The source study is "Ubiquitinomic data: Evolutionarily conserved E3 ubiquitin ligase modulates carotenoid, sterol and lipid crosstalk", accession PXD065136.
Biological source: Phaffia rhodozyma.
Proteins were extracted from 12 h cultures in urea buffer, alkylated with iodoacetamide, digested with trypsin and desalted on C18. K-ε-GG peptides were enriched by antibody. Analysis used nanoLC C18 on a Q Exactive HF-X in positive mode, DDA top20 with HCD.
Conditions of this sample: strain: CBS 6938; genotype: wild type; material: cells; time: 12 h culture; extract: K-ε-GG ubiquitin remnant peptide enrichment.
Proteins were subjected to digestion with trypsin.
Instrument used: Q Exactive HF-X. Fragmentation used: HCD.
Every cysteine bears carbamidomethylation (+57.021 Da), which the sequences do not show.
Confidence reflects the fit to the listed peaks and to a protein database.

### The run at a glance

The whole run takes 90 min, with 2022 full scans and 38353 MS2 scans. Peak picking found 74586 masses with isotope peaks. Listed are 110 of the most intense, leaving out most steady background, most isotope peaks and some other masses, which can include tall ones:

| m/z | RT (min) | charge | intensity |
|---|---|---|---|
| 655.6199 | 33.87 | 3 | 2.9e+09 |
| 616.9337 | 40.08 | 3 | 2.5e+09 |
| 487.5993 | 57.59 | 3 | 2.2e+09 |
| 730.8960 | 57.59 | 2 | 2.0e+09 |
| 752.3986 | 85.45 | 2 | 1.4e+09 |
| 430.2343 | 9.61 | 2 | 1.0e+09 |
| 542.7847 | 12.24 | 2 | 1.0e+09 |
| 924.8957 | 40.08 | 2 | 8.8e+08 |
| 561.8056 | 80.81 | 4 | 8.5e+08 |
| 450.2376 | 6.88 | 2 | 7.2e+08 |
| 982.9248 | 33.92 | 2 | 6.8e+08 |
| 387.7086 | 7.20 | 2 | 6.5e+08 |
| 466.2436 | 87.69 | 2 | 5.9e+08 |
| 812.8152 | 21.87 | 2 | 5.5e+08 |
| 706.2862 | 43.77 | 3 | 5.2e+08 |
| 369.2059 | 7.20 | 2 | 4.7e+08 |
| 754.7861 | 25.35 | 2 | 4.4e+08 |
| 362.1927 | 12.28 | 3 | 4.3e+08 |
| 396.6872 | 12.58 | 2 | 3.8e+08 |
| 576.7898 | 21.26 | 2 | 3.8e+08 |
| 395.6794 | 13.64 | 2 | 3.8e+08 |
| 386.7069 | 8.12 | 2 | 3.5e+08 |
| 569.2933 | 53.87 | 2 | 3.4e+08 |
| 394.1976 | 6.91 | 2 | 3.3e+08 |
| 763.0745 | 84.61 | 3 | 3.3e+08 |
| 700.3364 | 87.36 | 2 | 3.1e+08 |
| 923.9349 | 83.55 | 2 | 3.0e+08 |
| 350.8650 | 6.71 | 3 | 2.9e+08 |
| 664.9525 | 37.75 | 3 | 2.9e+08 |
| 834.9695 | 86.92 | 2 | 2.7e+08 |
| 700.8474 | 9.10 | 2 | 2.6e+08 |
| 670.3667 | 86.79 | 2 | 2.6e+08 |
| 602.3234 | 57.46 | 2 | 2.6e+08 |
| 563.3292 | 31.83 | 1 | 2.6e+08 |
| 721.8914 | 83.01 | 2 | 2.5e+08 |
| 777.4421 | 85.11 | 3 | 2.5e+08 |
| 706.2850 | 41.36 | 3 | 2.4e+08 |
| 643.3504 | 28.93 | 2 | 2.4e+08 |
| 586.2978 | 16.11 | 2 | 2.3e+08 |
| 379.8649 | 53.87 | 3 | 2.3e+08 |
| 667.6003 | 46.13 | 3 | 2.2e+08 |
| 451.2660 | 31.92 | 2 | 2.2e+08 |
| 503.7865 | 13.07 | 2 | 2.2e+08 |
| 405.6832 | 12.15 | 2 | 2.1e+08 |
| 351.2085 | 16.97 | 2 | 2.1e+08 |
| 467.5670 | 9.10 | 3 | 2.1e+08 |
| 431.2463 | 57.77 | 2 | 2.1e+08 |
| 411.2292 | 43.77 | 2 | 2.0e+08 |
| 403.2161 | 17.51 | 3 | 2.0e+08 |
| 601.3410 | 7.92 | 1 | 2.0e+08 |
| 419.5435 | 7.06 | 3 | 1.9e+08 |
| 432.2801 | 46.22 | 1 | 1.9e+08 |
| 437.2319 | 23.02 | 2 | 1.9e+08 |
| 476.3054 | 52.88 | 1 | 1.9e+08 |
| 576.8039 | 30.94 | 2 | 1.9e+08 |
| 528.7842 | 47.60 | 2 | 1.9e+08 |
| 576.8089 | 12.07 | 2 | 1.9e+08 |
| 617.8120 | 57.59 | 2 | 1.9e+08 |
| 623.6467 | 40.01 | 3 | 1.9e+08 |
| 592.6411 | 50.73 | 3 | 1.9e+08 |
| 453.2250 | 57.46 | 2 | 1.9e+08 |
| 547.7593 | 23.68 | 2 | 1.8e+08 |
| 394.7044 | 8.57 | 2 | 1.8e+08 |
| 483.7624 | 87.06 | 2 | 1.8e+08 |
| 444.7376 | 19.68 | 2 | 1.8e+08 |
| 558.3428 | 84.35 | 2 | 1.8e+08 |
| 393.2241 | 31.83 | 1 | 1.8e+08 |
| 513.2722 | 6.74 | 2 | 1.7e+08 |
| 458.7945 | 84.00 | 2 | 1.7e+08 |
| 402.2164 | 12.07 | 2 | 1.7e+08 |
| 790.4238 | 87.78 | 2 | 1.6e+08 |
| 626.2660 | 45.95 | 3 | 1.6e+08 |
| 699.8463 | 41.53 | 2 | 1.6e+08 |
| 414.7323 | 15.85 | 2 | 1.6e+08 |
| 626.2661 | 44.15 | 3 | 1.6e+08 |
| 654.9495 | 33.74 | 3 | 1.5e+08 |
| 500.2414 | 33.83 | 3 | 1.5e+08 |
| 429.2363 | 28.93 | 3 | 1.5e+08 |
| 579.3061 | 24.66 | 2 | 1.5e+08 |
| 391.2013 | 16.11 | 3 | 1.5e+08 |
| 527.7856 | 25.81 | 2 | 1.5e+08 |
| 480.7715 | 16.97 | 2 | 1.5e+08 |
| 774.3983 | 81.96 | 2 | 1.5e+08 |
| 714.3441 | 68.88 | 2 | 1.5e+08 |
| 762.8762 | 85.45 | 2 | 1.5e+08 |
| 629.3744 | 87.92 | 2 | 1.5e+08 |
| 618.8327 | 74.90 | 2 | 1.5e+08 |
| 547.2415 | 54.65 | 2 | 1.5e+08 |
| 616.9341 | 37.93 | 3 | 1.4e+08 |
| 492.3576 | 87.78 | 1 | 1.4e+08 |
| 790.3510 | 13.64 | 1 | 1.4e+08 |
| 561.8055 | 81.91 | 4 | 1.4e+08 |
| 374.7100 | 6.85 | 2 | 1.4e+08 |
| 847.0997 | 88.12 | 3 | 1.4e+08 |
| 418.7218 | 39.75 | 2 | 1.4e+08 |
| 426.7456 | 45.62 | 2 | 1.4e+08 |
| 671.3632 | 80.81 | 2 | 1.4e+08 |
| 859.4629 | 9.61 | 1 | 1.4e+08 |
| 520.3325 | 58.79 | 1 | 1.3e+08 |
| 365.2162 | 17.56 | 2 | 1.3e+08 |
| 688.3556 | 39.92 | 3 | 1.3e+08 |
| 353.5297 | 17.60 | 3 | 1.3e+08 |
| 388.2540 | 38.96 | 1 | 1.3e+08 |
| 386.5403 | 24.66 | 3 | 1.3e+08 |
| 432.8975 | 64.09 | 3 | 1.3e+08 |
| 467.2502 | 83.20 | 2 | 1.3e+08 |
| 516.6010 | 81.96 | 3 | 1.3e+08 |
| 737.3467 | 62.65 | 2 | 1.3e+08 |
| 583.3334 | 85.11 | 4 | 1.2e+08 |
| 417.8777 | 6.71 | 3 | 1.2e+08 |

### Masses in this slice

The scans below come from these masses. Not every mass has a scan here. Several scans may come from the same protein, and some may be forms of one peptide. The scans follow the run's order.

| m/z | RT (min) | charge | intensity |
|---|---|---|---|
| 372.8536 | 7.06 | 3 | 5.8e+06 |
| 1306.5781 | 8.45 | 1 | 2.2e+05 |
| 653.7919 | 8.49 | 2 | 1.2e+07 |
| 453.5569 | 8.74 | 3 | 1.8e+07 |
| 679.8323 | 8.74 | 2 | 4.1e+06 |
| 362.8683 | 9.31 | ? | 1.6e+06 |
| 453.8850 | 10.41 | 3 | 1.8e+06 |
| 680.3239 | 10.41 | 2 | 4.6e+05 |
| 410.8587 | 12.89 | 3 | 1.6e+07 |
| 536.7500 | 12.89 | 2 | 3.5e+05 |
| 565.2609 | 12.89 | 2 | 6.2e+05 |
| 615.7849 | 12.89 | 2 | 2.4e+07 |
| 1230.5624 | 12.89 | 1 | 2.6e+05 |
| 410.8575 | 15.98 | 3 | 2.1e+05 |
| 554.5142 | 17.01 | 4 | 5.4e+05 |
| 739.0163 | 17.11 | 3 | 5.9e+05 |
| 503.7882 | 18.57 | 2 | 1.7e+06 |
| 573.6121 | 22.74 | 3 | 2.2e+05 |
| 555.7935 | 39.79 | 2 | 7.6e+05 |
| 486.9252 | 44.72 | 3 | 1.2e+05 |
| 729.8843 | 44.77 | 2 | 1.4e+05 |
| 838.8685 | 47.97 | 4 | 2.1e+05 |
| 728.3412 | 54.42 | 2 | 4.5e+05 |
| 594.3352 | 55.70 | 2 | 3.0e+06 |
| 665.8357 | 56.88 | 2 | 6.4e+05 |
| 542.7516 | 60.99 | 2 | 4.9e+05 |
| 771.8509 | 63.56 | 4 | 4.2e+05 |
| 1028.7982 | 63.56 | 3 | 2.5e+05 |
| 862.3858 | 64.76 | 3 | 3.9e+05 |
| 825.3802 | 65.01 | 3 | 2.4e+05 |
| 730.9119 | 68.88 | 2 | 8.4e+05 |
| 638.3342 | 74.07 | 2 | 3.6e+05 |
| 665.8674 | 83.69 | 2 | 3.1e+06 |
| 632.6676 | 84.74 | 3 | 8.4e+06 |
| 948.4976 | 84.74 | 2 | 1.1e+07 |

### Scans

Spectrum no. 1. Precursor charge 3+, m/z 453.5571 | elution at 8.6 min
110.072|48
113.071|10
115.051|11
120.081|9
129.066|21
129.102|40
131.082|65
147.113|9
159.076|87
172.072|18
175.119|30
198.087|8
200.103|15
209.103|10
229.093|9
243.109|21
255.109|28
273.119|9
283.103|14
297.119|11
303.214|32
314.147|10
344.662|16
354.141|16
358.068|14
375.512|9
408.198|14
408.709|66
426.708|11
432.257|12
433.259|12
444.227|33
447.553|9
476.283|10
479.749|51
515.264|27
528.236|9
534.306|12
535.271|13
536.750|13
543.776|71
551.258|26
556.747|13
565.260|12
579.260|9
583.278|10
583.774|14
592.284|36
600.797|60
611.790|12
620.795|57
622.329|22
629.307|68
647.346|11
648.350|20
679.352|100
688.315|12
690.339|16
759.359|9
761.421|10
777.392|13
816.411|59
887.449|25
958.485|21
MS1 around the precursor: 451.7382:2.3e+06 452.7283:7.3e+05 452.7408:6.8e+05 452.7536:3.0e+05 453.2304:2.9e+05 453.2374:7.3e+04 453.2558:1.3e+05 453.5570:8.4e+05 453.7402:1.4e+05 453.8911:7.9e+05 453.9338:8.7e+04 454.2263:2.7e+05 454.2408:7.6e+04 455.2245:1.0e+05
Labelled peaks: 147.113 (y1 +K) | 303.214 (y2 +R) | 622.329 (y5 +GFD) | 679.352 (y6 +G) | 816.411 (y7 +H) | 408.709 (y7(2+)) | 887.449 (y8 +A) | 444.227 (y8(2+)) | 958.485 (y9 +A) | 479.749 (y9(2+)) | 515.264 (y10(2+) +A) | 543.776 (y11(2+) +G) | 600.797 (y12(2+) +N) | 629.307 (y13(2+) +G) | 159.076 (b2 +TG) | 273.119 (b3 +N) | 129.102 (y1-18) | 592.284 (y12-17(2+)) | 620.795 (y13-17(2+)) | 255.109 (b3-18) | 131.082 (a2) | 447.553 (prec-18(3+)) | 115.051 (int. GG) | 129.066 (int. GA) | 172.072 (int. GN) | 200.103 (int. GAA) | 209.103 (int. AH) | 229.093 (int. GNG) | 243.109 (int. NGA) | 314.147 (int. NGAA) | 110.072 (imm H) | 120.081 (imm F)
Candidate: TGNGAAAHGGFDRK
Match probability: 99%

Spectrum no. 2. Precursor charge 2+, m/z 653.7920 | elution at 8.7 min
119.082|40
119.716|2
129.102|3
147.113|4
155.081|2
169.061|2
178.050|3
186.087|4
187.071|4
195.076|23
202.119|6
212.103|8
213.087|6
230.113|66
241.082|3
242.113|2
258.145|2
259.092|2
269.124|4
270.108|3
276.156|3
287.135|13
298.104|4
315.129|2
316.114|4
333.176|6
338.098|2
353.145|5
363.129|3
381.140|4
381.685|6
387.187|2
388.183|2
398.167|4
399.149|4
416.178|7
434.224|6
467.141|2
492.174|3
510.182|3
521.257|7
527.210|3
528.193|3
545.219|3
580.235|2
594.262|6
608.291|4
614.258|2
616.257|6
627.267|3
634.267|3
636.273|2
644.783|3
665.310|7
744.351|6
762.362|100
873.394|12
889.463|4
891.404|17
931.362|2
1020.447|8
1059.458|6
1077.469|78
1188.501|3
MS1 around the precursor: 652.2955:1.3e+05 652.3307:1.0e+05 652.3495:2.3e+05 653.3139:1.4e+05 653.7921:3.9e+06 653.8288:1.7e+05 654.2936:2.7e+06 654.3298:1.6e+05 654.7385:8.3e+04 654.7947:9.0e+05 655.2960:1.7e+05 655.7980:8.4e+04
Labelled peaks: 147.113 (y1 +K) | 276.156 (y2 +E) | 333.176 (y3 +G) | 434.224 (y4 +T) | 521.257 (y5 +S) | 608.291 (y6 +S) | 665.310 (y7 +G) | 762.362 (y8 +P) | 381.685 (y8(2+)) | 891.404 (y9 +E) | 1020.447 (y10 +E) | 1077.469 (y11 +G) | 230.113 (b2 +TQ) | 287.135 (b3 +G) | 416.178 (b4 +E) | 545.219 (b5 +E) | 129.102 (y1-18) | 258.145 (y2-18) | 744.351 (y8-18) | 873.394 (y9-18) | 1059.458 (y11-18) | 1188.501 (y12-17) | 594.262 (y12-18(2+)) | 212.103 (b2-18) | 213.087 (b2-17) | 269.124 (b3-18) | 270.108 (b3-17) | 398.167 (b4-18) | 399.149 (b4-17) | 527.210 (b5-18) | 528.193 (b5-17) | 202.119 (a2) | 388.183 (a4) | 644.783 (prec-18(2+)) | 155.081 (int. PG) | 169.061 (int. GE-18) | 186.087 (int. QG) | 187.071 (int. GE) | 241.082 (int. EE-18) | 242.113 (int. PGS) | 259.092 (int. EE) | 298.104 (int. GEE-18) | 315.129 (int. QGE) | 316.114 (int. GEE)
Candidate: TQGEEPGSSTGEK
Match probability: 99%

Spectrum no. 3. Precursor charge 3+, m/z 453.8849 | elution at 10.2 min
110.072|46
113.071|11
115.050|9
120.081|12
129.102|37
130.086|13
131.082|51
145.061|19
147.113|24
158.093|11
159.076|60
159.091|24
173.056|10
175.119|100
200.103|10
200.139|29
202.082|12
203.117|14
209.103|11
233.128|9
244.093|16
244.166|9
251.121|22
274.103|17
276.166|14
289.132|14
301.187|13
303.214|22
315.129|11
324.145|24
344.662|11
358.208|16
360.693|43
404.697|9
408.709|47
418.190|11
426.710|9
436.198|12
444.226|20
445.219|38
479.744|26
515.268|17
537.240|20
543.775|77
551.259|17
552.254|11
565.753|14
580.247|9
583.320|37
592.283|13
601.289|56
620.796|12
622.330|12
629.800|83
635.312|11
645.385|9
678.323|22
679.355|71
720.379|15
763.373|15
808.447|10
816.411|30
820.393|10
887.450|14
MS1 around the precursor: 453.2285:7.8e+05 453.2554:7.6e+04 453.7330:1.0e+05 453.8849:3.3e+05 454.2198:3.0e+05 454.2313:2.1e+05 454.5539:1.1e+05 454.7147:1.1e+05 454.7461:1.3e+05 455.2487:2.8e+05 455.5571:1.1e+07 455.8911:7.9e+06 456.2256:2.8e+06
Relative to scan 1, this peptide measures about 0.98 Da heavier. Recurring here: scan 1's y6, y7, y7(2+), y8, y8(2+), y9(2+), y10(2+) and y11(2+). Shifted by that mass, divided by the ion's charge: that scan's b3 to 274.103, y12(2+) to 601.289, y13(2+) to 629.800.
Labelled peaks: 147.113 (y1 +K) | 303.214 (y2 +R) | 622.330 (y5 +GFD) | 679.355 (y6 +G) | 816.411 (y7 +H) | 408.709 (y7(2+)) | 887.450 (y8 +A) | 444.226 (y8(2+)) | 479.744 (y9(2+) +A) | 515.268 (y10(2+) +A) | 543.775 (y11(2+) +G) | 601.289 (y12(2+) +N[Deamidated]) | 629.800 (y13(2+) +G) | 159.076 (b2 +TG) | 274.103 (b3 +N[Deamidated]) | 129.102 (y1-18) | 130.086 (y1-17) | 592.283 (y12-18(2+)) | 620.796 (y13-18(2+)) | 131.082 (a2) | 115.050 (int. GG) | 145.061 (int. GN[Deamidated]-28) | 173.056 (int. GN[Deamidated]) | 200.103 (int. GAA) | 209.103 (int. AH) | 244.093 (int. N[Deamidated]GA) | 315.129 (int. N[Deamidated]GAA) | 110.072 (imm H) | 120.081 (imm F)
Candidate: TGN[Deamidated]GAAAHGGFDRK
Match probability: 99%

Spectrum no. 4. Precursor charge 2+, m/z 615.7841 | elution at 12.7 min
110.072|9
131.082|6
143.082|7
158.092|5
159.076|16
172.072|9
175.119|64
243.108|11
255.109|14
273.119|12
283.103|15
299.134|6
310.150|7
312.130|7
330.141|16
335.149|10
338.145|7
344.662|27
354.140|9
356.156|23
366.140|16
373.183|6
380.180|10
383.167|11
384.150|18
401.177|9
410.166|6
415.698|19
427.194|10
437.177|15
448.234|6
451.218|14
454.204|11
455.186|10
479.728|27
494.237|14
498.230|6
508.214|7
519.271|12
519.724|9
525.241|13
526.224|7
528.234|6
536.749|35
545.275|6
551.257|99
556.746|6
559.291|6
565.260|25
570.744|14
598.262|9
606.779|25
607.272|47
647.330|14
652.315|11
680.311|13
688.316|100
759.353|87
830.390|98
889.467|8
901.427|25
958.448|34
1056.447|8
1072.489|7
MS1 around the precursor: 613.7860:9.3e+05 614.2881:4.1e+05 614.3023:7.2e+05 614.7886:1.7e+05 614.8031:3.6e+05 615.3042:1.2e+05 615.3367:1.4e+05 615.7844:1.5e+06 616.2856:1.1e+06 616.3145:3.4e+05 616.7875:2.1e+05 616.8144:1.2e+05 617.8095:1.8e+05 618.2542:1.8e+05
Compared with scan 1, the neutral mass is about 128.10 Da lighter. Recurring here: that scan's b2 and b3. Shifted by that mass, divided by the ion's charge: that scan's y2 to 175.119 (y1 here), y5 to 494.237 (y4 here), y6 to 551.257 (y5 here), y7 to 688.316 (y6 here), y7(2+) to 344.662 (y6(2+) here).
Labelled peaks: 175.119 (y1 +R) | 494.237 (y4 +GFD) | 551.257 (y5 +G) | 688.316 (y6 +H) | 344.662 (y6(2+)) | 759.353 (y7 +A) | 380.180 (y7(2+)) | 830.390 (y8 +A) | 415.698 (y8(2+)) | 901.427 (y9 +A) | 451.218 (y9(2+)) | 958.448 (y10 +G) | 479.728 (y10(2+)) | 1072.489 (y11 +N) | 536.749 (y11(2+)) | 565.260 (y12(2+) +G) | 159.076 (b2 +TG) | 273.119 (b3 +N) | 330.141 (b4 +G) | 401.177 (b5 +A) | 680.311 (b8 +AAH) | 1056.447 (b12) | 158.092 (y1-17) | 528.234 (y11-17(2+)) | 556.746 (y12-17(2+)) | 255.109 (b3-18) | 312.130 (b4-18) | 383.167 (b5-18) | 384.150 (b5-17) | 454.204 (b6-18) | 455.186 (b6-17) | 525.241 (b7-18) | 526.224 (b7-17) | 519.724 (b12-18(2+)) | 131.082 (a2) | 373.183 (a5) | 652.315 (a8) | 606.779 (prec-18(2+)) | 607.272 (prec-17(2+)) | 143.082 (int. AA) | 172.072 (int. GN) | 243.108 (int. NGA) | 110.072 (imm H)
Candidate: TGNGAAAHGGFDR
Match probability: 99%

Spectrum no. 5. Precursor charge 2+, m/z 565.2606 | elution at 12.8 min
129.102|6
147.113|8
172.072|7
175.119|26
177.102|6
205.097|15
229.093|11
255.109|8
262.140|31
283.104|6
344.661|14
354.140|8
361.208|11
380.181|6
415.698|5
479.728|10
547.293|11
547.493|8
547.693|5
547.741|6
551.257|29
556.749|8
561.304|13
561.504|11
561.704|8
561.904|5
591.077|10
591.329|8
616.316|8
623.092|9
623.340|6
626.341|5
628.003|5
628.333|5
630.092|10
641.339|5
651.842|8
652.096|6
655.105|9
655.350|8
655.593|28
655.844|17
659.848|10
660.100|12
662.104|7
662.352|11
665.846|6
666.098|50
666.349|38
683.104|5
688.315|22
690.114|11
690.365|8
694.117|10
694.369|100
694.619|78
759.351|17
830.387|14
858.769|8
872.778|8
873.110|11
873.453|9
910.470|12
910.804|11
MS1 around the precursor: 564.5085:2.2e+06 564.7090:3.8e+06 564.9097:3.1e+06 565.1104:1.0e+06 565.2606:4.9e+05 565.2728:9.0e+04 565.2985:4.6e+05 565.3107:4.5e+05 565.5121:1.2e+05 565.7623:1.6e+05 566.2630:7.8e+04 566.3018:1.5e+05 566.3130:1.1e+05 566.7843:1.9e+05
Relative to scan 4, this peptide measures about 101.05 Da lighter. The two peak together, so the shorter may have broken off the longer in the ion source. Shared peaks include scan 4's y5, y6, y6(2+), y7, y7(2+), y8, y8(2+) and y10(2+). Shifted by that mass: that scan's b3 to 172.072 (b2 here), b4 to 229.093 (b3 here).
Labelled peaks: 175.119 (y1 +R) | 551.257 (y5) | 688.315 (y6 +H) | 344.661 (y6(2+)) | 759.351 (y7 +A) | 380.181 (y7(2+)) | 830.387 (y8 +A) | 415.698 (y8(2+)) | 479.728 (y10(2+) +GA) | 172.072 (b2 +GN) | 229.093 (b3 +G) | 283.104 (b4-17) | 354.140 (b5-17) | 556.749 (prec-17(2+))
Candidate: GNGAAAHGGFDR
Match probability: 99%

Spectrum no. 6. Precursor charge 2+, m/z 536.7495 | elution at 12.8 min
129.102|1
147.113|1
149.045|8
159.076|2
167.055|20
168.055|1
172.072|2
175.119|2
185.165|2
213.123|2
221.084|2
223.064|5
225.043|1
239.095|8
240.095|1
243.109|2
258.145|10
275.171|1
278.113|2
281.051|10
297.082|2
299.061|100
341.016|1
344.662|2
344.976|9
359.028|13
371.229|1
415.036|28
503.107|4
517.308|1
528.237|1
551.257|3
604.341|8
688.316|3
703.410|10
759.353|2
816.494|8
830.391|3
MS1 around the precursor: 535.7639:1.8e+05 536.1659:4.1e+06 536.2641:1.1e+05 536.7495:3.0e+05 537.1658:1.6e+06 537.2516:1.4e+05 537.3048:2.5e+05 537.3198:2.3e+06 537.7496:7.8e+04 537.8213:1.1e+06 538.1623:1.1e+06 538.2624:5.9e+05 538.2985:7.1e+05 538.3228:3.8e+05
Compared with scan 5, the neutral mass is about 57.02 Da lighter. The two peak together, so the shorter may have broken off the longer in the ion source. Shared peaks include scan 5's y1, y5, y6, y6(2+), y7 and y8. Shifted by that mass: that scan's b3 to 172.072 (b2 here).
Labelled peaks: 175.119 (y1 +R) | 551.257 (y5) | 688.316 (y6 +H) | 344.662 (y6(2+)) | 759.353 (y7 +A) | 830.391 (y8 +A) | 172.072 (b2 +NG) | 243.109 (b3 +A) | 528.237 (prec-17(2+))
Candidate: NGAAAHGGFDR
Match probability: 90%

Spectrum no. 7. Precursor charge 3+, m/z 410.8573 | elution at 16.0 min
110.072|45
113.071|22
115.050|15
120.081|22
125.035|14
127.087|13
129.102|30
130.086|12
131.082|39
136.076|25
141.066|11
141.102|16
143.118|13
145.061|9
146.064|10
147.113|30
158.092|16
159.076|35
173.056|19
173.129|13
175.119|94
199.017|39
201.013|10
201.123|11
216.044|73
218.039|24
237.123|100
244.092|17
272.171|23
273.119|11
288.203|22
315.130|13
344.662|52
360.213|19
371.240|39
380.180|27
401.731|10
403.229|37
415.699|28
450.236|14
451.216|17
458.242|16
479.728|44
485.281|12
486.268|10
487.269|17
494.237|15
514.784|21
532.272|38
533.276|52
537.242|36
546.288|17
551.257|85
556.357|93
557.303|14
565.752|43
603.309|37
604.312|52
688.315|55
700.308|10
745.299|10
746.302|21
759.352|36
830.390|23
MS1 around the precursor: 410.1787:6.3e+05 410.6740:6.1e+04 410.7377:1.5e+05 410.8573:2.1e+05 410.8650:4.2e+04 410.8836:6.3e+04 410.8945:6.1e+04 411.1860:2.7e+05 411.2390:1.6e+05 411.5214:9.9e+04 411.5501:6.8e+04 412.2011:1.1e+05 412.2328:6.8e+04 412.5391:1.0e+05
Same neutral mass as scan 4, in a different charge state, but 3 min later. Shared peaks include scan 4's y6, y6(2+), y7, y7(2+), y8, y8(2+), y9(2+) and y10(2+).
Labelled peaks: 175.119 (y1 +R) | 494.237 (y4 +GFD) | 551.257 (y5 +G) | 688.315 (y6 +H) | 344.662 (y6(2+)) | 759.352 (y7 +A) | 380.180 (y7(2+)) | 830.390 (y8 +A) | 415.699 (y8(2+)) | 451.216 (y9(2+) +A) | 479.728 (y10(2+) +G) | 159.076 (b2 +TG) | 273.119 (b3 +N) | 158.092 (y1-17) | 141.066 (b2-18) | 131.082 (a2) | 110.072 (imm H) | 120.081 (imm F)
Candidate: TGNGAAAHGGFDR
Match probability: 99%

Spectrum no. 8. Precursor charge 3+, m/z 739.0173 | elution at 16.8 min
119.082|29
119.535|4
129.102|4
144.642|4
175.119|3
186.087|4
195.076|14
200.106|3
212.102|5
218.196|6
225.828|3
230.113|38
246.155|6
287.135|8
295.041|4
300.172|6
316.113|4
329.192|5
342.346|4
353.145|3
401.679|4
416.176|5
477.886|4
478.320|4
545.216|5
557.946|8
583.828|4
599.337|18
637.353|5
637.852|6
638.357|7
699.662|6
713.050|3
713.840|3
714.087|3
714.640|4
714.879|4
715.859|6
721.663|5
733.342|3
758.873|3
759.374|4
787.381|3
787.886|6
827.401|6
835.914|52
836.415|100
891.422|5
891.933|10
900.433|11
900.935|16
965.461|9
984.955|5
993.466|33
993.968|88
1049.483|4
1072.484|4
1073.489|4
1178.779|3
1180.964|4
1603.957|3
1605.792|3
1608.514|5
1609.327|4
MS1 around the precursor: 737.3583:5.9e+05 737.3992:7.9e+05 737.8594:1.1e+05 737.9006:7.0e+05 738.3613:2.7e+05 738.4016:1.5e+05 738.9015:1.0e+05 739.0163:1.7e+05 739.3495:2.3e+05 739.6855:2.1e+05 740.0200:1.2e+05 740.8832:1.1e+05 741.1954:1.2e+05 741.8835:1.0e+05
Against scan 2, the neutral mass is about 908.46 Da heavier. Recurring here: scan 2's b2, b3, b4 and b5. Moved by the same mass, divided by the ion's charge: scan 2's y8(2+) to 835.914 (y15(2+) here).
Labelled peaks: 175.119 (y1 +R) | 329.192 (y3 +PG) | 599.337 (y5 +NR) | 300.172 (y5(2+)) | 758.873 (y13(2+)) | 787.381 (y14(2+) +G) | 835.914 (y15(2+) +P) | 900.433 (y16(2+) +E) | 993.466 (y18(2+) +GE) | 230.113 (b2 +TQ) | 287.135 (b3 +G) | 416.176 (b4 +E) | 545.216 (b5 +E) | 827.401 (y15-17(2+)) | 891.422 (y16-18(2+)) | 984.955 (y18-17(2+)) | 212.102 (b2-18) | 733.342 (prec-17(3+)) | 316.113 (int. GEE) | 759.374 (y13(2+) M+1) | 787.886 (y14(2+) M+1) | 836.415 (y15(2+) M+1) | 900.935 (y16(2+) M+1)
Candidate: TQGEEPGSSTGEK[GG]VDNRPGR
Match probability: 90%

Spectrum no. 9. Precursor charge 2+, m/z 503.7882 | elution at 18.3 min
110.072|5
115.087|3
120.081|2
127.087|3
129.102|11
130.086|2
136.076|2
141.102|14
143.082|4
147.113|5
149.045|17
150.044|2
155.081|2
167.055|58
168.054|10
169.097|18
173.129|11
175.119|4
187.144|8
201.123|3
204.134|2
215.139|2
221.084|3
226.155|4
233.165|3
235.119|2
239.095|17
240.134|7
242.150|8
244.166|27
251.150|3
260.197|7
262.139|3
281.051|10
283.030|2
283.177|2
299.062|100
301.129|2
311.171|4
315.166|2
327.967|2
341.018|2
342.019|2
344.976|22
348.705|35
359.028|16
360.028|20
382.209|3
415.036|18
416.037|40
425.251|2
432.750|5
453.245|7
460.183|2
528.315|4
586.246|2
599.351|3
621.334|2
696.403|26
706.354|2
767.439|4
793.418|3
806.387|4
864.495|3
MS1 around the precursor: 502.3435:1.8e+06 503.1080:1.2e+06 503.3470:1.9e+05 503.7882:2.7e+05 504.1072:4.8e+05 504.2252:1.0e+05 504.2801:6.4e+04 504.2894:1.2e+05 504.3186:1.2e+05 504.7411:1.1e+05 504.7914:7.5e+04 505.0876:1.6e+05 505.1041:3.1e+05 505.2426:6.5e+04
Labelled peaks: 147.113 (y1 +K) | 244.166 (y2 +P) | 528.315 (y6) | 599.351 (y7 +A) | 696.403 (y8 +P) | 348.705 (y8(2+)) | 767.439 (y9 +A) | 864.495 (y10 +P) | 432.750 (y10(2+)) | 143.082 (b2 +AA) | 240.134 (b3 +P) | 311.171 (b4 +A) | 621.334 (b8) | 129.102 (y1-18) | 130.086 (y1-17) | 226.155 (y2-18) | 115.087 (a2) | 283.177 (a4) | 382.209 (int. PAAAA) | 453.245 (int. PAAAAA)
Candidate: AAPAPAAAAAPK
Match probability: 99%

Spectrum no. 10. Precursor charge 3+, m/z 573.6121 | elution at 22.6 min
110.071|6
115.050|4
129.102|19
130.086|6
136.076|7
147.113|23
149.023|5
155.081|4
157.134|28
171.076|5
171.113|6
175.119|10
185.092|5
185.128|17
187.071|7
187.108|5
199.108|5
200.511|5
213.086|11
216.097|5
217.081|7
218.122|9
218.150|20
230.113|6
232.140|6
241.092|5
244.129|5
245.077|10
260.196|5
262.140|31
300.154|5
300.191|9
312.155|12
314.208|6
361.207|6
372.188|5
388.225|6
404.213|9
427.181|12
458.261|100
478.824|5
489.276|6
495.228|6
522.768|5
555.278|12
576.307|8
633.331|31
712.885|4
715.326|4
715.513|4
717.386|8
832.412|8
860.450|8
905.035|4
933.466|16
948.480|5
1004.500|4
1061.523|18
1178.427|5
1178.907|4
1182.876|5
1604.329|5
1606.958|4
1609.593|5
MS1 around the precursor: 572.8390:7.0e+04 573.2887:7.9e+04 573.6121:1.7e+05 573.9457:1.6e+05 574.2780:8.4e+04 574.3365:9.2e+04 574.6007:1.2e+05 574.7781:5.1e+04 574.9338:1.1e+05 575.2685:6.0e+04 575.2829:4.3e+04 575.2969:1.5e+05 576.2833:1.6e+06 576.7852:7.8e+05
Labelled peaks: 147.113 (y1 +K) | 218.150 (y2 +A) | 404.213 (y4 +AD) | 717.386 (y6 +AK[GG]) | 832.412 (y7 +D) | 933.466 (y8 +T) | 1004.500 (y9 +A) | 1061.523 (y10 +G) | 185.128 (b2 +LA) | 300.154 (b3 +D) | 715.326 (b7) | 129.102 (y1-18) | 130.086 (y1-17) | 157.134 (a2) | 230.113 (int. GAT)
Candidate: LADETQGATDAK[GG]ADAK
Match probability: 99%

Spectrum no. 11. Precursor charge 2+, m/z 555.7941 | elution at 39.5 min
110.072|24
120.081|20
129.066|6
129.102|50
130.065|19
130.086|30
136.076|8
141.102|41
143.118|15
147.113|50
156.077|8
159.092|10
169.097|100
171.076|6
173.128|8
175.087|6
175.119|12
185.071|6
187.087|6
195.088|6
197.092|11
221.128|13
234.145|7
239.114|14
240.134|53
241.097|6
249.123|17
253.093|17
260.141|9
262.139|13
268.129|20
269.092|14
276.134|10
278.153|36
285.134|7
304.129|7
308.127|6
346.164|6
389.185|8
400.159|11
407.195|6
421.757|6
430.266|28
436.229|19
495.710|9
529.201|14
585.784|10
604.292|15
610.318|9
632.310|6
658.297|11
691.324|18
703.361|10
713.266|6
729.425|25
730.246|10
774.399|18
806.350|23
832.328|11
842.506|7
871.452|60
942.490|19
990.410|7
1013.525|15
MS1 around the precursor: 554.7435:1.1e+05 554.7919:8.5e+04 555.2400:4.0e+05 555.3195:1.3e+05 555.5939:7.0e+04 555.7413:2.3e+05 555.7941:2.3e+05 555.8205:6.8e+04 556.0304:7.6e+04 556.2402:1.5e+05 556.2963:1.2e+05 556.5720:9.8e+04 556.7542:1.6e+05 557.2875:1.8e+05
Labelled peaks: 147.113 (y1 +K) | 262.139 (y2 +D) | 604.292 (y5 +NLD) | 703.361 (y6 +V) | 774.399 (y7 +A) | 871.452 (y8 +P) | 436.229 (y8(2+)) | 942.490 (y9 +A) | 1013.525 (y10 +A) | 169.097 (b2 +PA) | 240.134 (b3 +A) | 129.102 (y1-18) | 130.086 (y1-17) | 141.102 (a2) | 610.318 (int. PAVNLD)
Candidate: PAAPAVNLDDK
Match probability: 99%

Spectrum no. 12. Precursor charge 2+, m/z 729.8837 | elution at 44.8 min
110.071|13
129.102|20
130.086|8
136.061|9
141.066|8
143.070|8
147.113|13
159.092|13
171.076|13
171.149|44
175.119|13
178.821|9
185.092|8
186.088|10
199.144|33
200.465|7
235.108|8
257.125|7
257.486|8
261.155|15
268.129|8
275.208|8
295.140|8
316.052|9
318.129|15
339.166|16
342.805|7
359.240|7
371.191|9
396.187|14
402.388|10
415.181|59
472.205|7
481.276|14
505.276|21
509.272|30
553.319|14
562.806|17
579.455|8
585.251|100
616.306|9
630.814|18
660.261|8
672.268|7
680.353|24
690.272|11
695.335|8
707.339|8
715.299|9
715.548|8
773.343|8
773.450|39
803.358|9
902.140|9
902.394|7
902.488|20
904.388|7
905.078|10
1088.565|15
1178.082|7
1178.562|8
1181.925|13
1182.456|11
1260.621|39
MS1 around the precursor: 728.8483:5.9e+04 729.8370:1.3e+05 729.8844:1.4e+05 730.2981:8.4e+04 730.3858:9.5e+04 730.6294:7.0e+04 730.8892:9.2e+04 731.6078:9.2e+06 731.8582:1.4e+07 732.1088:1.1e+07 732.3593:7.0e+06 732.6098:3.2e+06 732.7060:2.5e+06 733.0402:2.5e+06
Labelled peaks: 147.113 (y1 +K) | 275.208 (y2 +K) | 773.450 (y8) | 902.488 (y9 +E) | 1088.565 (y10 +W) | 1260.621 (y12 +GD) | 630.814 (y12(2+)) | 680.353 (y13(2+) +V) | 199.144 (b2 +VV) | 371.191 (b4 +GD) | 129.102 (y1-18) | 130.086 (y1-17) | 171.149 (a2) | 159.092 (imm W)
Candidate: VVGDWEGGGEVVKK
Match probability: 99%

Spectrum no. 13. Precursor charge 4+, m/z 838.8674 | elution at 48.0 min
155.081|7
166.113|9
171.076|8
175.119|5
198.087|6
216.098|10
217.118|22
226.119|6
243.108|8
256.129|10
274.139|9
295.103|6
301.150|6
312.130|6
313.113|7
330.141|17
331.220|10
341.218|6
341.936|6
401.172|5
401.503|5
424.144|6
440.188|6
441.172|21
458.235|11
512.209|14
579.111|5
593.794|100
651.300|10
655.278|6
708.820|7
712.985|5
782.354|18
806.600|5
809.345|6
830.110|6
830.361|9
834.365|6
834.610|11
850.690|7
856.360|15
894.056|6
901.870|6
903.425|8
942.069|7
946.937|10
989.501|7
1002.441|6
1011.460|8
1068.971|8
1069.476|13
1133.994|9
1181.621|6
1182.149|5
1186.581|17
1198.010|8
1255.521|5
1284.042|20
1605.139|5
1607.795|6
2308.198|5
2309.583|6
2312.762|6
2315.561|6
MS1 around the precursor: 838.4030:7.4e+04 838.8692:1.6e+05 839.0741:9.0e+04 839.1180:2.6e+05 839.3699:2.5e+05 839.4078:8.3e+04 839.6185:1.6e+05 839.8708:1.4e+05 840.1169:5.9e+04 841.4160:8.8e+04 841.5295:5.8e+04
Labelled peaks: 175.119 (y1 +R) | 331.220 (y2 +R) | 166.113 (y2(2+)) | 458.235 (y8(2+)) | 1186.581 (y11 +PSS) | 593.794 (y11(2+)) | 651.300 (y12(2+) +D) | 708.820 (y13(2+) +D) | 782.354 (y14(2+) +F) | 903.425 (y15(2+) +K[GG]) | 946.937 (y16(2+) +S) | 1011.460 (y17(2+) +E) | 1068.971 (y18(2+) +D) | 712.985 (y18(3+)) | 1198.010 (y20(2+) +EE) | 1255.521 (y21(2+) +D) | 1284.042 (y22(2+) +G) | 856.360 (y22(3+)) | 894.056 (y23(3+) +L) | 942.069 (y25(3+) +GS) | 216.098 (b2 +QS) | 330.141 (b3 +N) | 198.087 (b2-18) | 312.130 (b3-18) | 313.113 (b3-17) | 440.188 (b4-18) | 441.172 (b4-17) | 512.209 (b5-17) | 655.278 (b7-18) | 834.365 (prec-18(4+)) | 834.610 (prec-17(4+)) | 243.108 (int. NQ) | 1069.476 (y18(2+) M+1)
Candidate: QSNQAGSLGDEEDESK[GG]FDDPSSPSSPTDRR
Match probability: 99%

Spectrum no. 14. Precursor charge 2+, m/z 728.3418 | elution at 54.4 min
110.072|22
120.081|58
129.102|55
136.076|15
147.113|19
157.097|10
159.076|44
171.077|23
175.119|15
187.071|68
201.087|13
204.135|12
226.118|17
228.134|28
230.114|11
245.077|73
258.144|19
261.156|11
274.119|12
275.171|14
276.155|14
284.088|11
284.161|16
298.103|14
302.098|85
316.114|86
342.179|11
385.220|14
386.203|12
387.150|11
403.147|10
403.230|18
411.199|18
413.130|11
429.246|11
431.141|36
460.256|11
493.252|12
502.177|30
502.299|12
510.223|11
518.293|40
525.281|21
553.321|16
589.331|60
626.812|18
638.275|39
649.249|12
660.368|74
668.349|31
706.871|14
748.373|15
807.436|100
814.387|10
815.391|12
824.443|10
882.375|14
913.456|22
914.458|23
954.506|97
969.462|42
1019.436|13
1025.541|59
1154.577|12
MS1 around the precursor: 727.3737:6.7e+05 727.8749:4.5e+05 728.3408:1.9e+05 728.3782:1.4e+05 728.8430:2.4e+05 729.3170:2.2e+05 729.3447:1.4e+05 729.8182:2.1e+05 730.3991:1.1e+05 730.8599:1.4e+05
Labelled peaks: 147.113 (y1 +K) | 276.155 (y2 +E) | 518.293 (y3 +K[GG]) | 589.331 (y4 +A) | 660.368 (y5 +A) | 807.436 (y6 +F) | 954.506 (y7 +F) | 1025.541 (y8 +A) | 1154.577 (y9 +E) | 187.071 (b2 +DA) | 302.098 (b3 +D) | 431.141 (b4 +E) | 502.177 (b5 +A) | 649.249 (b6 +F) | 129.102 (y1-18) | 258.144 (y2-18) | 284.088 (b3-18) | 413.130 (b4-18) | 159.076 (a2) | 403.147 (a4) | 201.087 (int. EA) | 245.077 (int. DE) | 298.103 (int. ADE-18) | 316.114 (int. ADE) | 385.220 (int. AAK[GG]) | 387.150 (int. ADEA) | 120.081 (imm F)
Candidate: DADEAFFAAK[GG]EK
Match probability: 99%

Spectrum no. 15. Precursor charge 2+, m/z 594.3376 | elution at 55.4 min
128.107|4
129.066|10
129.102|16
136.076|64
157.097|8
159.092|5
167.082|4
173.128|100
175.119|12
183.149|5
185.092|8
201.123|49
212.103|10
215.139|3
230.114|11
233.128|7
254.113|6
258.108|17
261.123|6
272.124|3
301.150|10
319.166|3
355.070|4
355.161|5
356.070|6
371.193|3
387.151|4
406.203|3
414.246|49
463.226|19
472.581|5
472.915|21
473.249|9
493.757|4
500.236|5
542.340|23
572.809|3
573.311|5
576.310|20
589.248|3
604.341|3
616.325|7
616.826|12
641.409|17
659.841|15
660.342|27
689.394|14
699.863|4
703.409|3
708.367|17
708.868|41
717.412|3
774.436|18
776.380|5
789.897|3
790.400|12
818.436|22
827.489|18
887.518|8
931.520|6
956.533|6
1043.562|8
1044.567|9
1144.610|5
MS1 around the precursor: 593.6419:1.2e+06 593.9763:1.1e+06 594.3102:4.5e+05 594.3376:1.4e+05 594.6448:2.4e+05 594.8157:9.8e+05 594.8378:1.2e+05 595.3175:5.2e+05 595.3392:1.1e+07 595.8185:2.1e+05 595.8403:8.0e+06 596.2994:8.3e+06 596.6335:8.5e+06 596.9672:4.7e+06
Labelled peaks: 717.412 (y7) | 774.436 (y8 +G) | 887.518 (y9 +I) | 230.114 (b3 +ASA) | 301.150 (b4 +A) | 129.102 (y1-18) | 201.123 (y2-17) | 212.103 (b3-18)
Candidate: ASAAIGGVTELAK
Match probability: 90%
Probable second peptide in the scan: GAEIEIIGSGSR, 2+, precursor 594.82. Ions: 129.066 (b2) | 175.119 (y1) | 258.108 (b3) | 371.193 (b4) | 406.203 (y4) | 463.226 (y5) | 500.236 (b5) | 576.310 (y6) | 689.394 (y7) | 818.436 (y8) | 931.520 (y9)

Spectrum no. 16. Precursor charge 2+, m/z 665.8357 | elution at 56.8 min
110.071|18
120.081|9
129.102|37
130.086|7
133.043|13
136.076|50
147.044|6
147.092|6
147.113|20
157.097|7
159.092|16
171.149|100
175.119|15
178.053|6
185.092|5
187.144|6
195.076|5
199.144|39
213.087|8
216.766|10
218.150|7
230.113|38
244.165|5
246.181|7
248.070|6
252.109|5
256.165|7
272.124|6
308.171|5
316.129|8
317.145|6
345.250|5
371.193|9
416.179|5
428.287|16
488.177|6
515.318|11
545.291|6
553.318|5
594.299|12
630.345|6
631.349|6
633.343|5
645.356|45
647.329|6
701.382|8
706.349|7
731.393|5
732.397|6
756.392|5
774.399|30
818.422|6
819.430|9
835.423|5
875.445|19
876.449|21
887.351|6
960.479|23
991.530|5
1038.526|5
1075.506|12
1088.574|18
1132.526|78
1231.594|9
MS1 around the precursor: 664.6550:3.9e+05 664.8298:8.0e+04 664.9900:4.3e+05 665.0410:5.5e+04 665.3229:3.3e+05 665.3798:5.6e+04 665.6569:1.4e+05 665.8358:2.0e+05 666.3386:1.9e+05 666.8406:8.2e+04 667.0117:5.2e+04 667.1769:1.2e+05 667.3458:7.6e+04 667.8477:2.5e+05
Against scan 12, this peptide measures about 128.10 Da lighter. The peaks in common include scan 12's b2, b4 and y1. Shifted by that mass: that scan's y8 to 645.356 (y7 here), y9 to 774.399 (y8 here), y10 to 960.479 (y9 here), y12 to 1132.526 (y11 here).
Labelled peaks: 147.113 (y1 +K) | 246.181 (y2 +V) | 345.250 (y3 +V) | 645.356 (y7) | 774.399 (y8 +E) | 960.479 (y9 +W) | 1075.506 (y10 +D) | 1132.526 (y11 +G) | 1231.594 (y12 +V) | 199.144 (b2 +VV) | 256.165 (b3 +G) | 371.193 (b4 +D) | 129.102 (y1-18) | 130.086 (y1-17) | 756.392 (y8-18) | 171.149 (a2) | 157.097 (int. VG) | 272.124 (int. VGD) | 316.129 (int. WE) | 488.177 (int. GDWE) | 159.092 (imm W)
Candidate: VVGDWEGGGEVVK
Match probability: 99%
Probable second peptide in the scan: GIHNTAYSCLGSTDSPLAK, 3+, precursor 664.66. Ions: 218.150 (y2) | 308.171 (b3) | 428.287 (y4) | 515.318 (y5) | 594.299 (b6) | 630.345 (y6) | 731.393 (y7) | 818.422 (y8) | 875.445 (y9)

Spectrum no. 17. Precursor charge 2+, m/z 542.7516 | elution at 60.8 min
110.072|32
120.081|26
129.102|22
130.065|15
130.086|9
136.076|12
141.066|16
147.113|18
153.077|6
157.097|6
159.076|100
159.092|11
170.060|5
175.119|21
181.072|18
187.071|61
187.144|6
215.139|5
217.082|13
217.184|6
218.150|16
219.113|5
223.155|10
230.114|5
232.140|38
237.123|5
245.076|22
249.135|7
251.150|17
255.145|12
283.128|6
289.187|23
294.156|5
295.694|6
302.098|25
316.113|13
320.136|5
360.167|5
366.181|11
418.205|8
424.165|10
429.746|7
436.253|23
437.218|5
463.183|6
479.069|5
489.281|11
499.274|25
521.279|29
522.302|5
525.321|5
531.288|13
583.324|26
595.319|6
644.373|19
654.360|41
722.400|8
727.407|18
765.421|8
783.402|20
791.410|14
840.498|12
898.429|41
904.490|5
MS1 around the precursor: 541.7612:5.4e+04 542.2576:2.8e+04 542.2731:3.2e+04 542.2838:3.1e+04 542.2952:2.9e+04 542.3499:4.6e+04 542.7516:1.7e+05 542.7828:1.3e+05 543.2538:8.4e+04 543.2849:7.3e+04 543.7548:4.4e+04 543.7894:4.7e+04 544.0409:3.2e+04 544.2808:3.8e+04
Against scan 14, the neutral mass is about 371.18 Da lighter. Shared peaks include scan 14's b2, b3 and y1. Moved by the same mass: scan 14's y4 to 218.150 (y2 here), y5 to 289.187 (y3 here), y6 to 436.253 (y4 here), y7 to 583.324 (y5 here), y8 to 654.360 (y6 here).
Labelled peaks: 147.113 (y1 +K) | 218.150 (y2 +A) | 289.187 (y3 +A) | 436.253 (y4 +F) | 583.324 (y5 +F) | 654.360 (y6 +A) | 783.402 (y7 +E) | 898.429 (y8 +D) | 187.071 (b2 +DA) | 302.098 (b3 +D) | 129.102 (y1-18) | 130.086 (y1-17) | 159.076 (a2) | 217.082 (int. DE-28) | 219.113 (int. AF) | 245.076 (int. DE) | 316.113 (int. ADE) | 366.181 (int. AFF) | 437.218 (int. AFFA) | 463.183 (int. DEAF) | 120.081 (imm F)
Candidate: DADEAFFAAK
Match probability: 99%

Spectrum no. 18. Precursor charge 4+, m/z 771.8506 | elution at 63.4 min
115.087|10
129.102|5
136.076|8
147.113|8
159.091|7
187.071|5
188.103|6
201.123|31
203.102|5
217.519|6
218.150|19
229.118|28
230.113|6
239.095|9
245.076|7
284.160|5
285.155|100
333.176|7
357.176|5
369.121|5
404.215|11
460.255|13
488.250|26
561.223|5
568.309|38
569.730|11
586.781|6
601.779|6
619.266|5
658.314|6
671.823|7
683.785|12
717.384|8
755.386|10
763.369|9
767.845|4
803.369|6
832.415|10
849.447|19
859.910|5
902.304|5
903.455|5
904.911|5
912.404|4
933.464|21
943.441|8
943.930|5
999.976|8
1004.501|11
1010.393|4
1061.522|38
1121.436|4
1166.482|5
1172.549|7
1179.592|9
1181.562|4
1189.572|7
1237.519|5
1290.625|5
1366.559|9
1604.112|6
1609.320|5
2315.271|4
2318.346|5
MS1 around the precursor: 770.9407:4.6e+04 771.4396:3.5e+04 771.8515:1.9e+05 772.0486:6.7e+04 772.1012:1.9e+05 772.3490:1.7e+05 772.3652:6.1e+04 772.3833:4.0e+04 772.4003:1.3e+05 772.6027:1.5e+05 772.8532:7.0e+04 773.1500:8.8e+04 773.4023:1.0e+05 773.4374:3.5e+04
Against scan 10, this peptide measures about 1365.56 Da heavier. Recurring here: that scan's y1, y2, y4, y6, y7, y8, y9 and y10.
Labelled peaks: 147.113 (y1 +K) | 218.150 (y2 +A) | 333.176 (y3 +D) | 404.215 (y4 +A) | 717.384 (y6 +AK[GG]) | 832.415 (y7 +D) | 933.464 (y8 +T) | 1004.501 (y9 +A) | 1061.522 (y10 +G) | 1189.572 (y11 +Q) | 1290.625 (y12 +T) | 767.845 (y14(2+) +DE) | 803.369 (y15(2+) +A) | 859.910 (y16(2+) +L) | 229.118 (b2 +VE) | 357.176 (b3 +Q) | 1166.482 (b11) | 1237.519 (b12 +A) | 619.266 (b12(2+)) | 1366.559 (b13 +E) | 683.785 (b13(2+)) | 129.102 (y1-18) | 1172.549 (y11-17) | 586.781 (y11-17(2+)) | 201.123 (a2) | 187.071 (int. AD) | 230.113 (int. TQ) | 245.076 (int. ED) | 159.091 (imm W)
Candidate: VEQGWGHEDGAAELADETQGATDAK[GG]ADAK
Match probability: 99%

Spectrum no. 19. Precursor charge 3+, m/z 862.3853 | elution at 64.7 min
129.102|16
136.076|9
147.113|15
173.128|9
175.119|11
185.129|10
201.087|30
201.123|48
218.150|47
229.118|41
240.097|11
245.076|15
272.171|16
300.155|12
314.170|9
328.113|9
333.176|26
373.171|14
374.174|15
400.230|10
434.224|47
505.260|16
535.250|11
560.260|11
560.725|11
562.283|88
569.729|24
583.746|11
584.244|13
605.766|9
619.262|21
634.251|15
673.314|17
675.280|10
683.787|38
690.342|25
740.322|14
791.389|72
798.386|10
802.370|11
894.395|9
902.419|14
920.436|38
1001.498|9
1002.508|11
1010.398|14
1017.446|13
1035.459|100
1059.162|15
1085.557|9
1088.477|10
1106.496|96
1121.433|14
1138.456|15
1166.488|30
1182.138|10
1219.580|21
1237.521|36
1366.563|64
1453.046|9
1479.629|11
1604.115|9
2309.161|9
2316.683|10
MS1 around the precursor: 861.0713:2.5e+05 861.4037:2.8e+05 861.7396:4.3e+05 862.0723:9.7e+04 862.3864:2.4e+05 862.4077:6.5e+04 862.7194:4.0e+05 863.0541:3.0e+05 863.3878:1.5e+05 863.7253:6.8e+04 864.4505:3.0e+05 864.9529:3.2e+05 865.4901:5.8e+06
Relative to scan 18, the neutral mass is about 499.24 Da lighter. Recurring here: that scan's b11, b12, b12(2+), b13, b13(2+), y1, y2 and y3. Moved by the same mass: that scan's y8 to 434.224 (y4 here), y9 to 505.260 (y5 here), y10 to 562.283 (y6 here), y11 to 690.342 (y7 here), y12 to 791.389 (y8 here).
Labelled peaks: 147.113 (y1 +K) | 218.150 (y2 +A) | 333.176 (y3 +D) | 434.224 (y4 +T) | 505.260 (y5 +A) | 562.283 (y6 +G) | 690.342 (y7 +Q) | 791.389 (y8 +T) | 920.436 (y9 +E) | 1035.459 (y10 +D) | 1106.496 (y11 +A) | 1219.580 (y12 +L) | 229.118 (b2 +VE) | 1166.488 (b11) | 583.746 (b11(2+)) | 1237.521 (b12 +A) | 619.262 (b12(2+)) | 1366.563 (b13 +E) | 683.787 (b13(2+)) | 740.322 (b14(2+) +L) | 129.102 (y1-18) | 673.314 (y7-17) | 902.419 (y9-18) | 1017.446 (y10-18) | 1088.477 (y11-18) | 201.123 (a2) | 185.129 (int. LA) | 201.087 (int. AE) | 245.076 (int. ED) | 300.155 (int. LAD) | 314.170 (int. AEL) | 584.244 (b11(2+) M+1)
Candidate: VEQGWGHEDGAAELADETQGATDAK
Match probability: 99%

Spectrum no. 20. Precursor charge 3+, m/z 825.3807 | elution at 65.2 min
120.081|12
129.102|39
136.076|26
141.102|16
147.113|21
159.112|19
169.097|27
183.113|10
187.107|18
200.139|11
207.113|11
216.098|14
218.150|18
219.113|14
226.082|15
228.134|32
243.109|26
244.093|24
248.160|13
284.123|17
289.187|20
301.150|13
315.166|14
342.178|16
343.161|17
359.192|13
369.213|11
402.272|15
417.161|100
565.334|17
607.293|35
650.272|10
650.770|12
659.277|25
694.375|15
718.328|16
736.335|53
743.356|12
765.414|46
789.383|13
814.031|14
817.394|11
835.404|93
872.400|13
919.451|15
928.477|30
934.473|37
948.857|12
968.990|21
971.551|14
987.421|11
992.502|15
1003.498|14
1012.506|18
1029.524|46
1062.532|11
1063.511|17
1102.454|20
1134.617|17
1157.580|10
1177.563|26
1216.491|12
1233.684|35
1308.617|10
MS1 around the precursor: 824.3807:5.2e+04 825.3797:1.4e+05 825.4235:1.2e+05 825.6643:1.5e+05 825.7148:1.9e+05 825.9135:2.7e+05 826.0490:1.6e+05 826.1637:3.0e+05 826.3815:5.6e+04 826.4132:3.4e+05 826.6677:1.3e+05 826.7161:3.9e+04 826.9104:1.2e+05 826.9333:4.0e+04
Labelled peaks: 147.113 (y1 +K) | 218.150 (y2 +A) | 289.187 (y3 +A) | 402.272 (y4 +L) | 565.334 (y5 +Y) | 694.375 (y6 +E) | 765.414 (y7 +A) | 928.477 (y8 +Y) | 1029.524 (y9 +T) | 1157.580 (y10 +Q) | 743.356 (b6) | 872.400 (b7 +E) | 987.421 (b8 +D) | 1102.454 (b9 +D) | 1216.491 (b10 +N) | 659.277 (b11(2+) +T) | 129.102 (y1-18) | 200.139 (y2-18) | 1012.506 (y9-17) | 650.272 (b11-18(2+)) | 136.076 (imm Y) | 650.770 (b11-18(2+) M+1)
Candidate: KVQEEEEDDNTQTYAEYLAAK
Match probability: 99%

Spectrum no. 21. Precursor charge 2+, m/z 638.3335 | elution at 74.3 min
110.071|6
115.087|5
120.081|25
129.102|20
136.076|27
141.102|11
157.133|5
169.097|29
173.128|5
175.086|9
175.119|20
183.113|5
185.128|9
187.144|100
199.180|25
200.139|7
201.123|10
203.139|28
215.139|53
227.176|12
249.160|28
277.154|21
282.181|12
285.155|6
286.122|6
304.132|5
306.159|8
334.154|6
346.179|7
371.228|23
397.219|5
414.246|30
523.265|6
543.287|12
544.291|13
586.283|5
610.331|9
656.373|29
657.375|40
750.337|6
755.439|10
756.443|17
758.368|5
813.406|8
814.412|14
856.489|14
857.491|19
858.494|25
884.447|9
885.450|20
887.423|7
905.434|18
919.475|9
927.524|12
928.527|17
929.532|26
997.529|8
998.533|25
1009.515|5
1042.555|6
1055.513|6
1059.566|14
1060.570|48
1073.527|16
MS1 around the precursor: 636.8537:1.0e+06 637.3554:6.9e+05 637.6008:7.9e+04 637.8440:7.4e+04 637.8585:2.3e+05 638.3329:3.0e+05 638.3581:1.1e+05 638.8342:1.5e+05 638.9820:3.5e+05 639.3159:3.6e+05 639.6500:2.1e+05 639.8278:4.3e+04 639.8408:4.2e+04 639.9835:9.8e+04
Labelled peaks: 203.139 (y2 +LA) | 371.228 (y4 +PA) | 586.283 (b4) | 758.368 (b6 +TA) | 905.434 (b7 +F) | 1073.527 (b9 +PA) | 185.128 (y2-18) | 887.423 (b7-18) | 1055.513 (b9-18) | 201.123 (a2) | 120.081 (imm F)
Candidate: LDDK[GG]TAFPALA
Match probability: 70%

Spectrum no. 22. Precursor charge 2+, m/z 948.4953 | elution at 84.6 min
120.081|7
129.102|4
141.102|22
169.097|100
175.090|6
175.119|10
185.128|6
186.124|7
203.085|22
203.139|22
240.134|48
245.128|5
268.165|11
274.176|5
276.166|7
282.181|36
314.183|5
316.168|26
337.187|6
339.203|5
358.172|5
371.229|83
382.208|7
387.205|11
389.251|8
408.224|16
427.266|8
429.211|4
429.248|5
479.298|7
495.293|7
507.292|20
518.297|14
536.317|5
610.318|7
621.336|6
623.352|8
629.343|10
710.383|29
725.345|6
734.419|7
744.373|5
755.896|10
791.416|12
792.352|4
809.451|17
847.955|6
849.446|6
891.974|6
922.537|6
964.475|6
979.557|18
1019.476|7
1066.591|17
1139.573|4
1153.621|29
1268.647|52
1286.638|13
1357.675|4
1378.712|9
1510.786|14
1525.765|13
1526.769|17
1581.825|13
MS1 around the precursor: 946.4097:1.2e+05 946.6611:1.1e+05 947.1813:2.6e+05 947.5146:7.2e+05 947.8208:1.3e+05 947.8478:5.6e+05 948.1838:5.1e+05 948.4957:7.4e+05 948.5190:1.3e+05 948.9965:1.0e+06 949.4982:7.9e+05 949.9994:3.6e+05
Labelled peaks: 203.139 (y2 +LA) | 274.176 (y3 +A) | 371.229 (y4 +P) | 518.297 (y5 +F) | 169.097 (b2 +PA) | 240.134 (b3 +A) | 337.187 (b4 +P) | 408.224 (b5 +A) | 507.292 (b6 +V) | 621.336 (b7 +N) | 734.419 (b8 +L) | 849.446 (b9 +D) | 964.475 (b10 +D) | 1525.765 (b14) | 185.128 (y2-18) | 141.102 (a2) | 479.298 (a6) | 245.128 (int. FP) | 268.165 (int. PAV) | 282.181 (int. PAL) | 316.168 (int. AFP) | 339.203 (int. APAV) | 358.172 (int. DK[GG]) | 382.208 (int. PAVN) | 387.205 (int. AFPA) | 429.248 (int. FPAL) | 495.293 (int. PAVNL) | 610.318 (int. PAVNLD) | 120.081 (imm F) | 1526.769 (b14 M+1)
Candidate: PAAPAVNLDDK[GG]TAFPALA
Match probability: 99%

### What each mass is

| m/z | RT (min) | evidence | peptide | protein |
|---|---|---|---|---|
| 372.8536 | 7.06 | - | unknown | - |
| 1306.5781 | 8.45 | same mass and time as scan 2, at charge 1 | TQGEEPGSSTGEK | STM1-like N-terminal domain-containing protein (A0A0F7SWX1) |
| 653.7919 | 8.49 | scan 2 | TQGEEPGSSTGEK | STM1-like N-terminal domain-containing protein (A0A0F7SWX1) |
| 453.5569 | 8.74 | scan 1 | TGNGAAAHGGFDRK | STM1-like N-terminal domain-containing protein (A0A0F7SWX1) |
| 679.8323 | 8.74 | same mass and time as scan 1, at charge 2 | TGNGAAAHGGFDRK | STM1-like N-terminal domain-containing protein (A0A0F7SWX1) |
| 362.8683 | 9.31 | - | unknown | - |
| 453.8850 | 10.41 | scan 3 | TGN[Deamidated]GAAAHGGFDRK | STM1-like N-terminal domain-containing protein (A0A0F7SWX1) |
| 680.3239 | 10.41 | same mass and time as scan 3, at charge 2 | TGN[Deamidated]GAAAHGGFDRK | STM1-like N-terminal domain-containing protein (A0A0F7SWX1) |
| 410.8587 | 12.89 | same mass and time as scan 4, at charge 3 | TGNGAAAHGGFDR | STM1-like N-terminal domain-containing protein (A0A0F7SWX1) |
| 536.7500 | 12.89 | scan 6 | NGAAAHGGFDR | STM1-like N-terminal domain-containing protein (A0A0F7SWX1) |
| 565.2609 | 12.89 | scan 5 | GNGAAAHGGFDR | STM1-like N-terminal domain-containing protein (A0A0F7SWX1) |
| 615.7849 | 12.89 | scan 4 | TGNGAAAHGGFDR | STM1-like N-terminal domain-containing protein (A0A0F7SWX1) |
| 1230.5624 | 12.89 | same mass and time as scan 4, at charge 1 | TGNGAAAHGGFDR | STM1-like N-terminal domain-containing protein (A0A0F7SWX1) |
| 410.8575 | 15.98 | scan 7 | TGNGAAAHGGFDR | STM1-like N-terminal domain-containing protein (A0A0F7SWX1) |
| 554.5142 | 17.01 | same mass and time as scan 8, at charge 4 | TQGEEPGSSTGEK[GG]VDNRPGR | STM1-like N-terminal domain-containing protein (A0A0F7SWX1) |
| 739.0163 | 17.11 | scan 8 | TQGEEPGSSTGEK[GG]VDNRPGR | STM1-like N-terminal domain-containing protein (A0A0F7SWX1) |
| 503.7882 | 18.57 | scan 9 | AAPAPAAAAAPK | STM1-like N-terminal domain-containing protein (A0A0F7SWX1) |
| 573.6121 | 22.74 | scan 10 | LADETQGATDAK[GG]ADAK | STM1-like N-terminal domain-containing protein (A0A0F7SWX1) |
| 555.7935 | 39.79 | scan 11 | PAAPAVNLDDK | STM1-like N-terminal domain-containing protein (A0A0F7SWX1) |
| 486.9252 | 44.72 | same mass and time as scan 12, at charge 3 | VVGDWEGGGEVVKK | STM1-like N-terminal domain-containing protein (A0A0F7SWX1) |
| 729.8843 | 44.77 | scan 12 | VVGDWEGGGEVVKK | STM1-like N-terminal domain-containing protein (A0A0F7SWX1) |
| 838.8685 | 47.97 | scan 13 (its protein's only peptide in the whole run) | QSNQAGSLGDEEDESK[GG]FDDPSSPSSPTDRR | Predicted E3 ubiquitin ligase (A0A0F7SR80) (rests on one peptide) |
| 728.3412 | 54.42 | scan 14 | DADEAFFAAK[GG]EK | STM1-like N-terminal domain-containing protein (A0A0F7SWX1) |
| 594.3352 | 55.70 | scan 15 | ASAAIGGVTELAK | STM1-like N-terminal domain-containing protein (A0A0F7SWX1) |
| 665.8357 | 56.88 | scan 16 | VVGDWEGGGEVVK | STM1-like N-terminal domain-containing protein (A0A0F7SWX1) |
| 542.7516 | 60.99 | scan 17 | DADEAFFAAK | STM1-like N-terminal domain-containing protein (A0A0F7SWX1) |
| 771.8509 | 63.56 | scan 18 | VEQGWGHEDGAAELADETQGATDAK[GG]ADAK | STM1-like N-terminal domain-containing protein (A0A0F7SWX1) |
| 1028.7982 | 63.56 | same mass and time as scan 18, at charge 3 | VEQGWGHEDGAAELADETQGATDAK[GG]ADAK | STM1-like N-terminal domain-containing protein (A0A0F7SWX1) |
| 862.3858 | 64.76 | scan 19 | VEQGWGHEDGAAELADETQGATDAK | STM1-like N-terminal domain-containing protein (A0A0F7SWX1) |
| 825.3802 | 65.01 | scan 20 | KVQEEEEDDNTQTYAEYLAAK | STM1-like N-terminal domain-containing protein (A0A0F7SWX1) |
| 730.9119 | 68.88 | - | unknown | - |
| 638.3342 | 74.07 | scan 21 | LDDK[GG]TAFPALA (uncertain) | STM1-like N-terminal domain-containing protein (A0A0F7SWX1), if the peptide is right |
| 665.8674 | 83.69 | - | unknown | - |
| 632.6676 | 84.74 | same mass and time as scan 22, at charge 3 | PAAPAVNLDDK[GG]TAFPALA | STM1-like N-terminal domain-containing protein (A0A0F7SWX1) |
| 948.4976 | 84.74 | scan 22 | PAAPAVNLDDK[GG]TAFPALA | STM1-like N-terminal domain-containing protein (A0A0F7SWX1) |

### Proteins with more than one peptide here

- Scans 1, 2, 3, 4, 5, 6, 7, 8, 9, 10, 11, 12, 14, 15, 16, 17, 18, 19, 20 and 22: 18 peptides of STM1-like N-terminal domain-containing protein (A0A0F7SWX1, Phaffia rhodozyma). These scans cover residues 37-48, 67-86, 101-114, 125-153, 177-210, 212-237 and 313-330 of its 330 residues. Scan 21 may belong here too.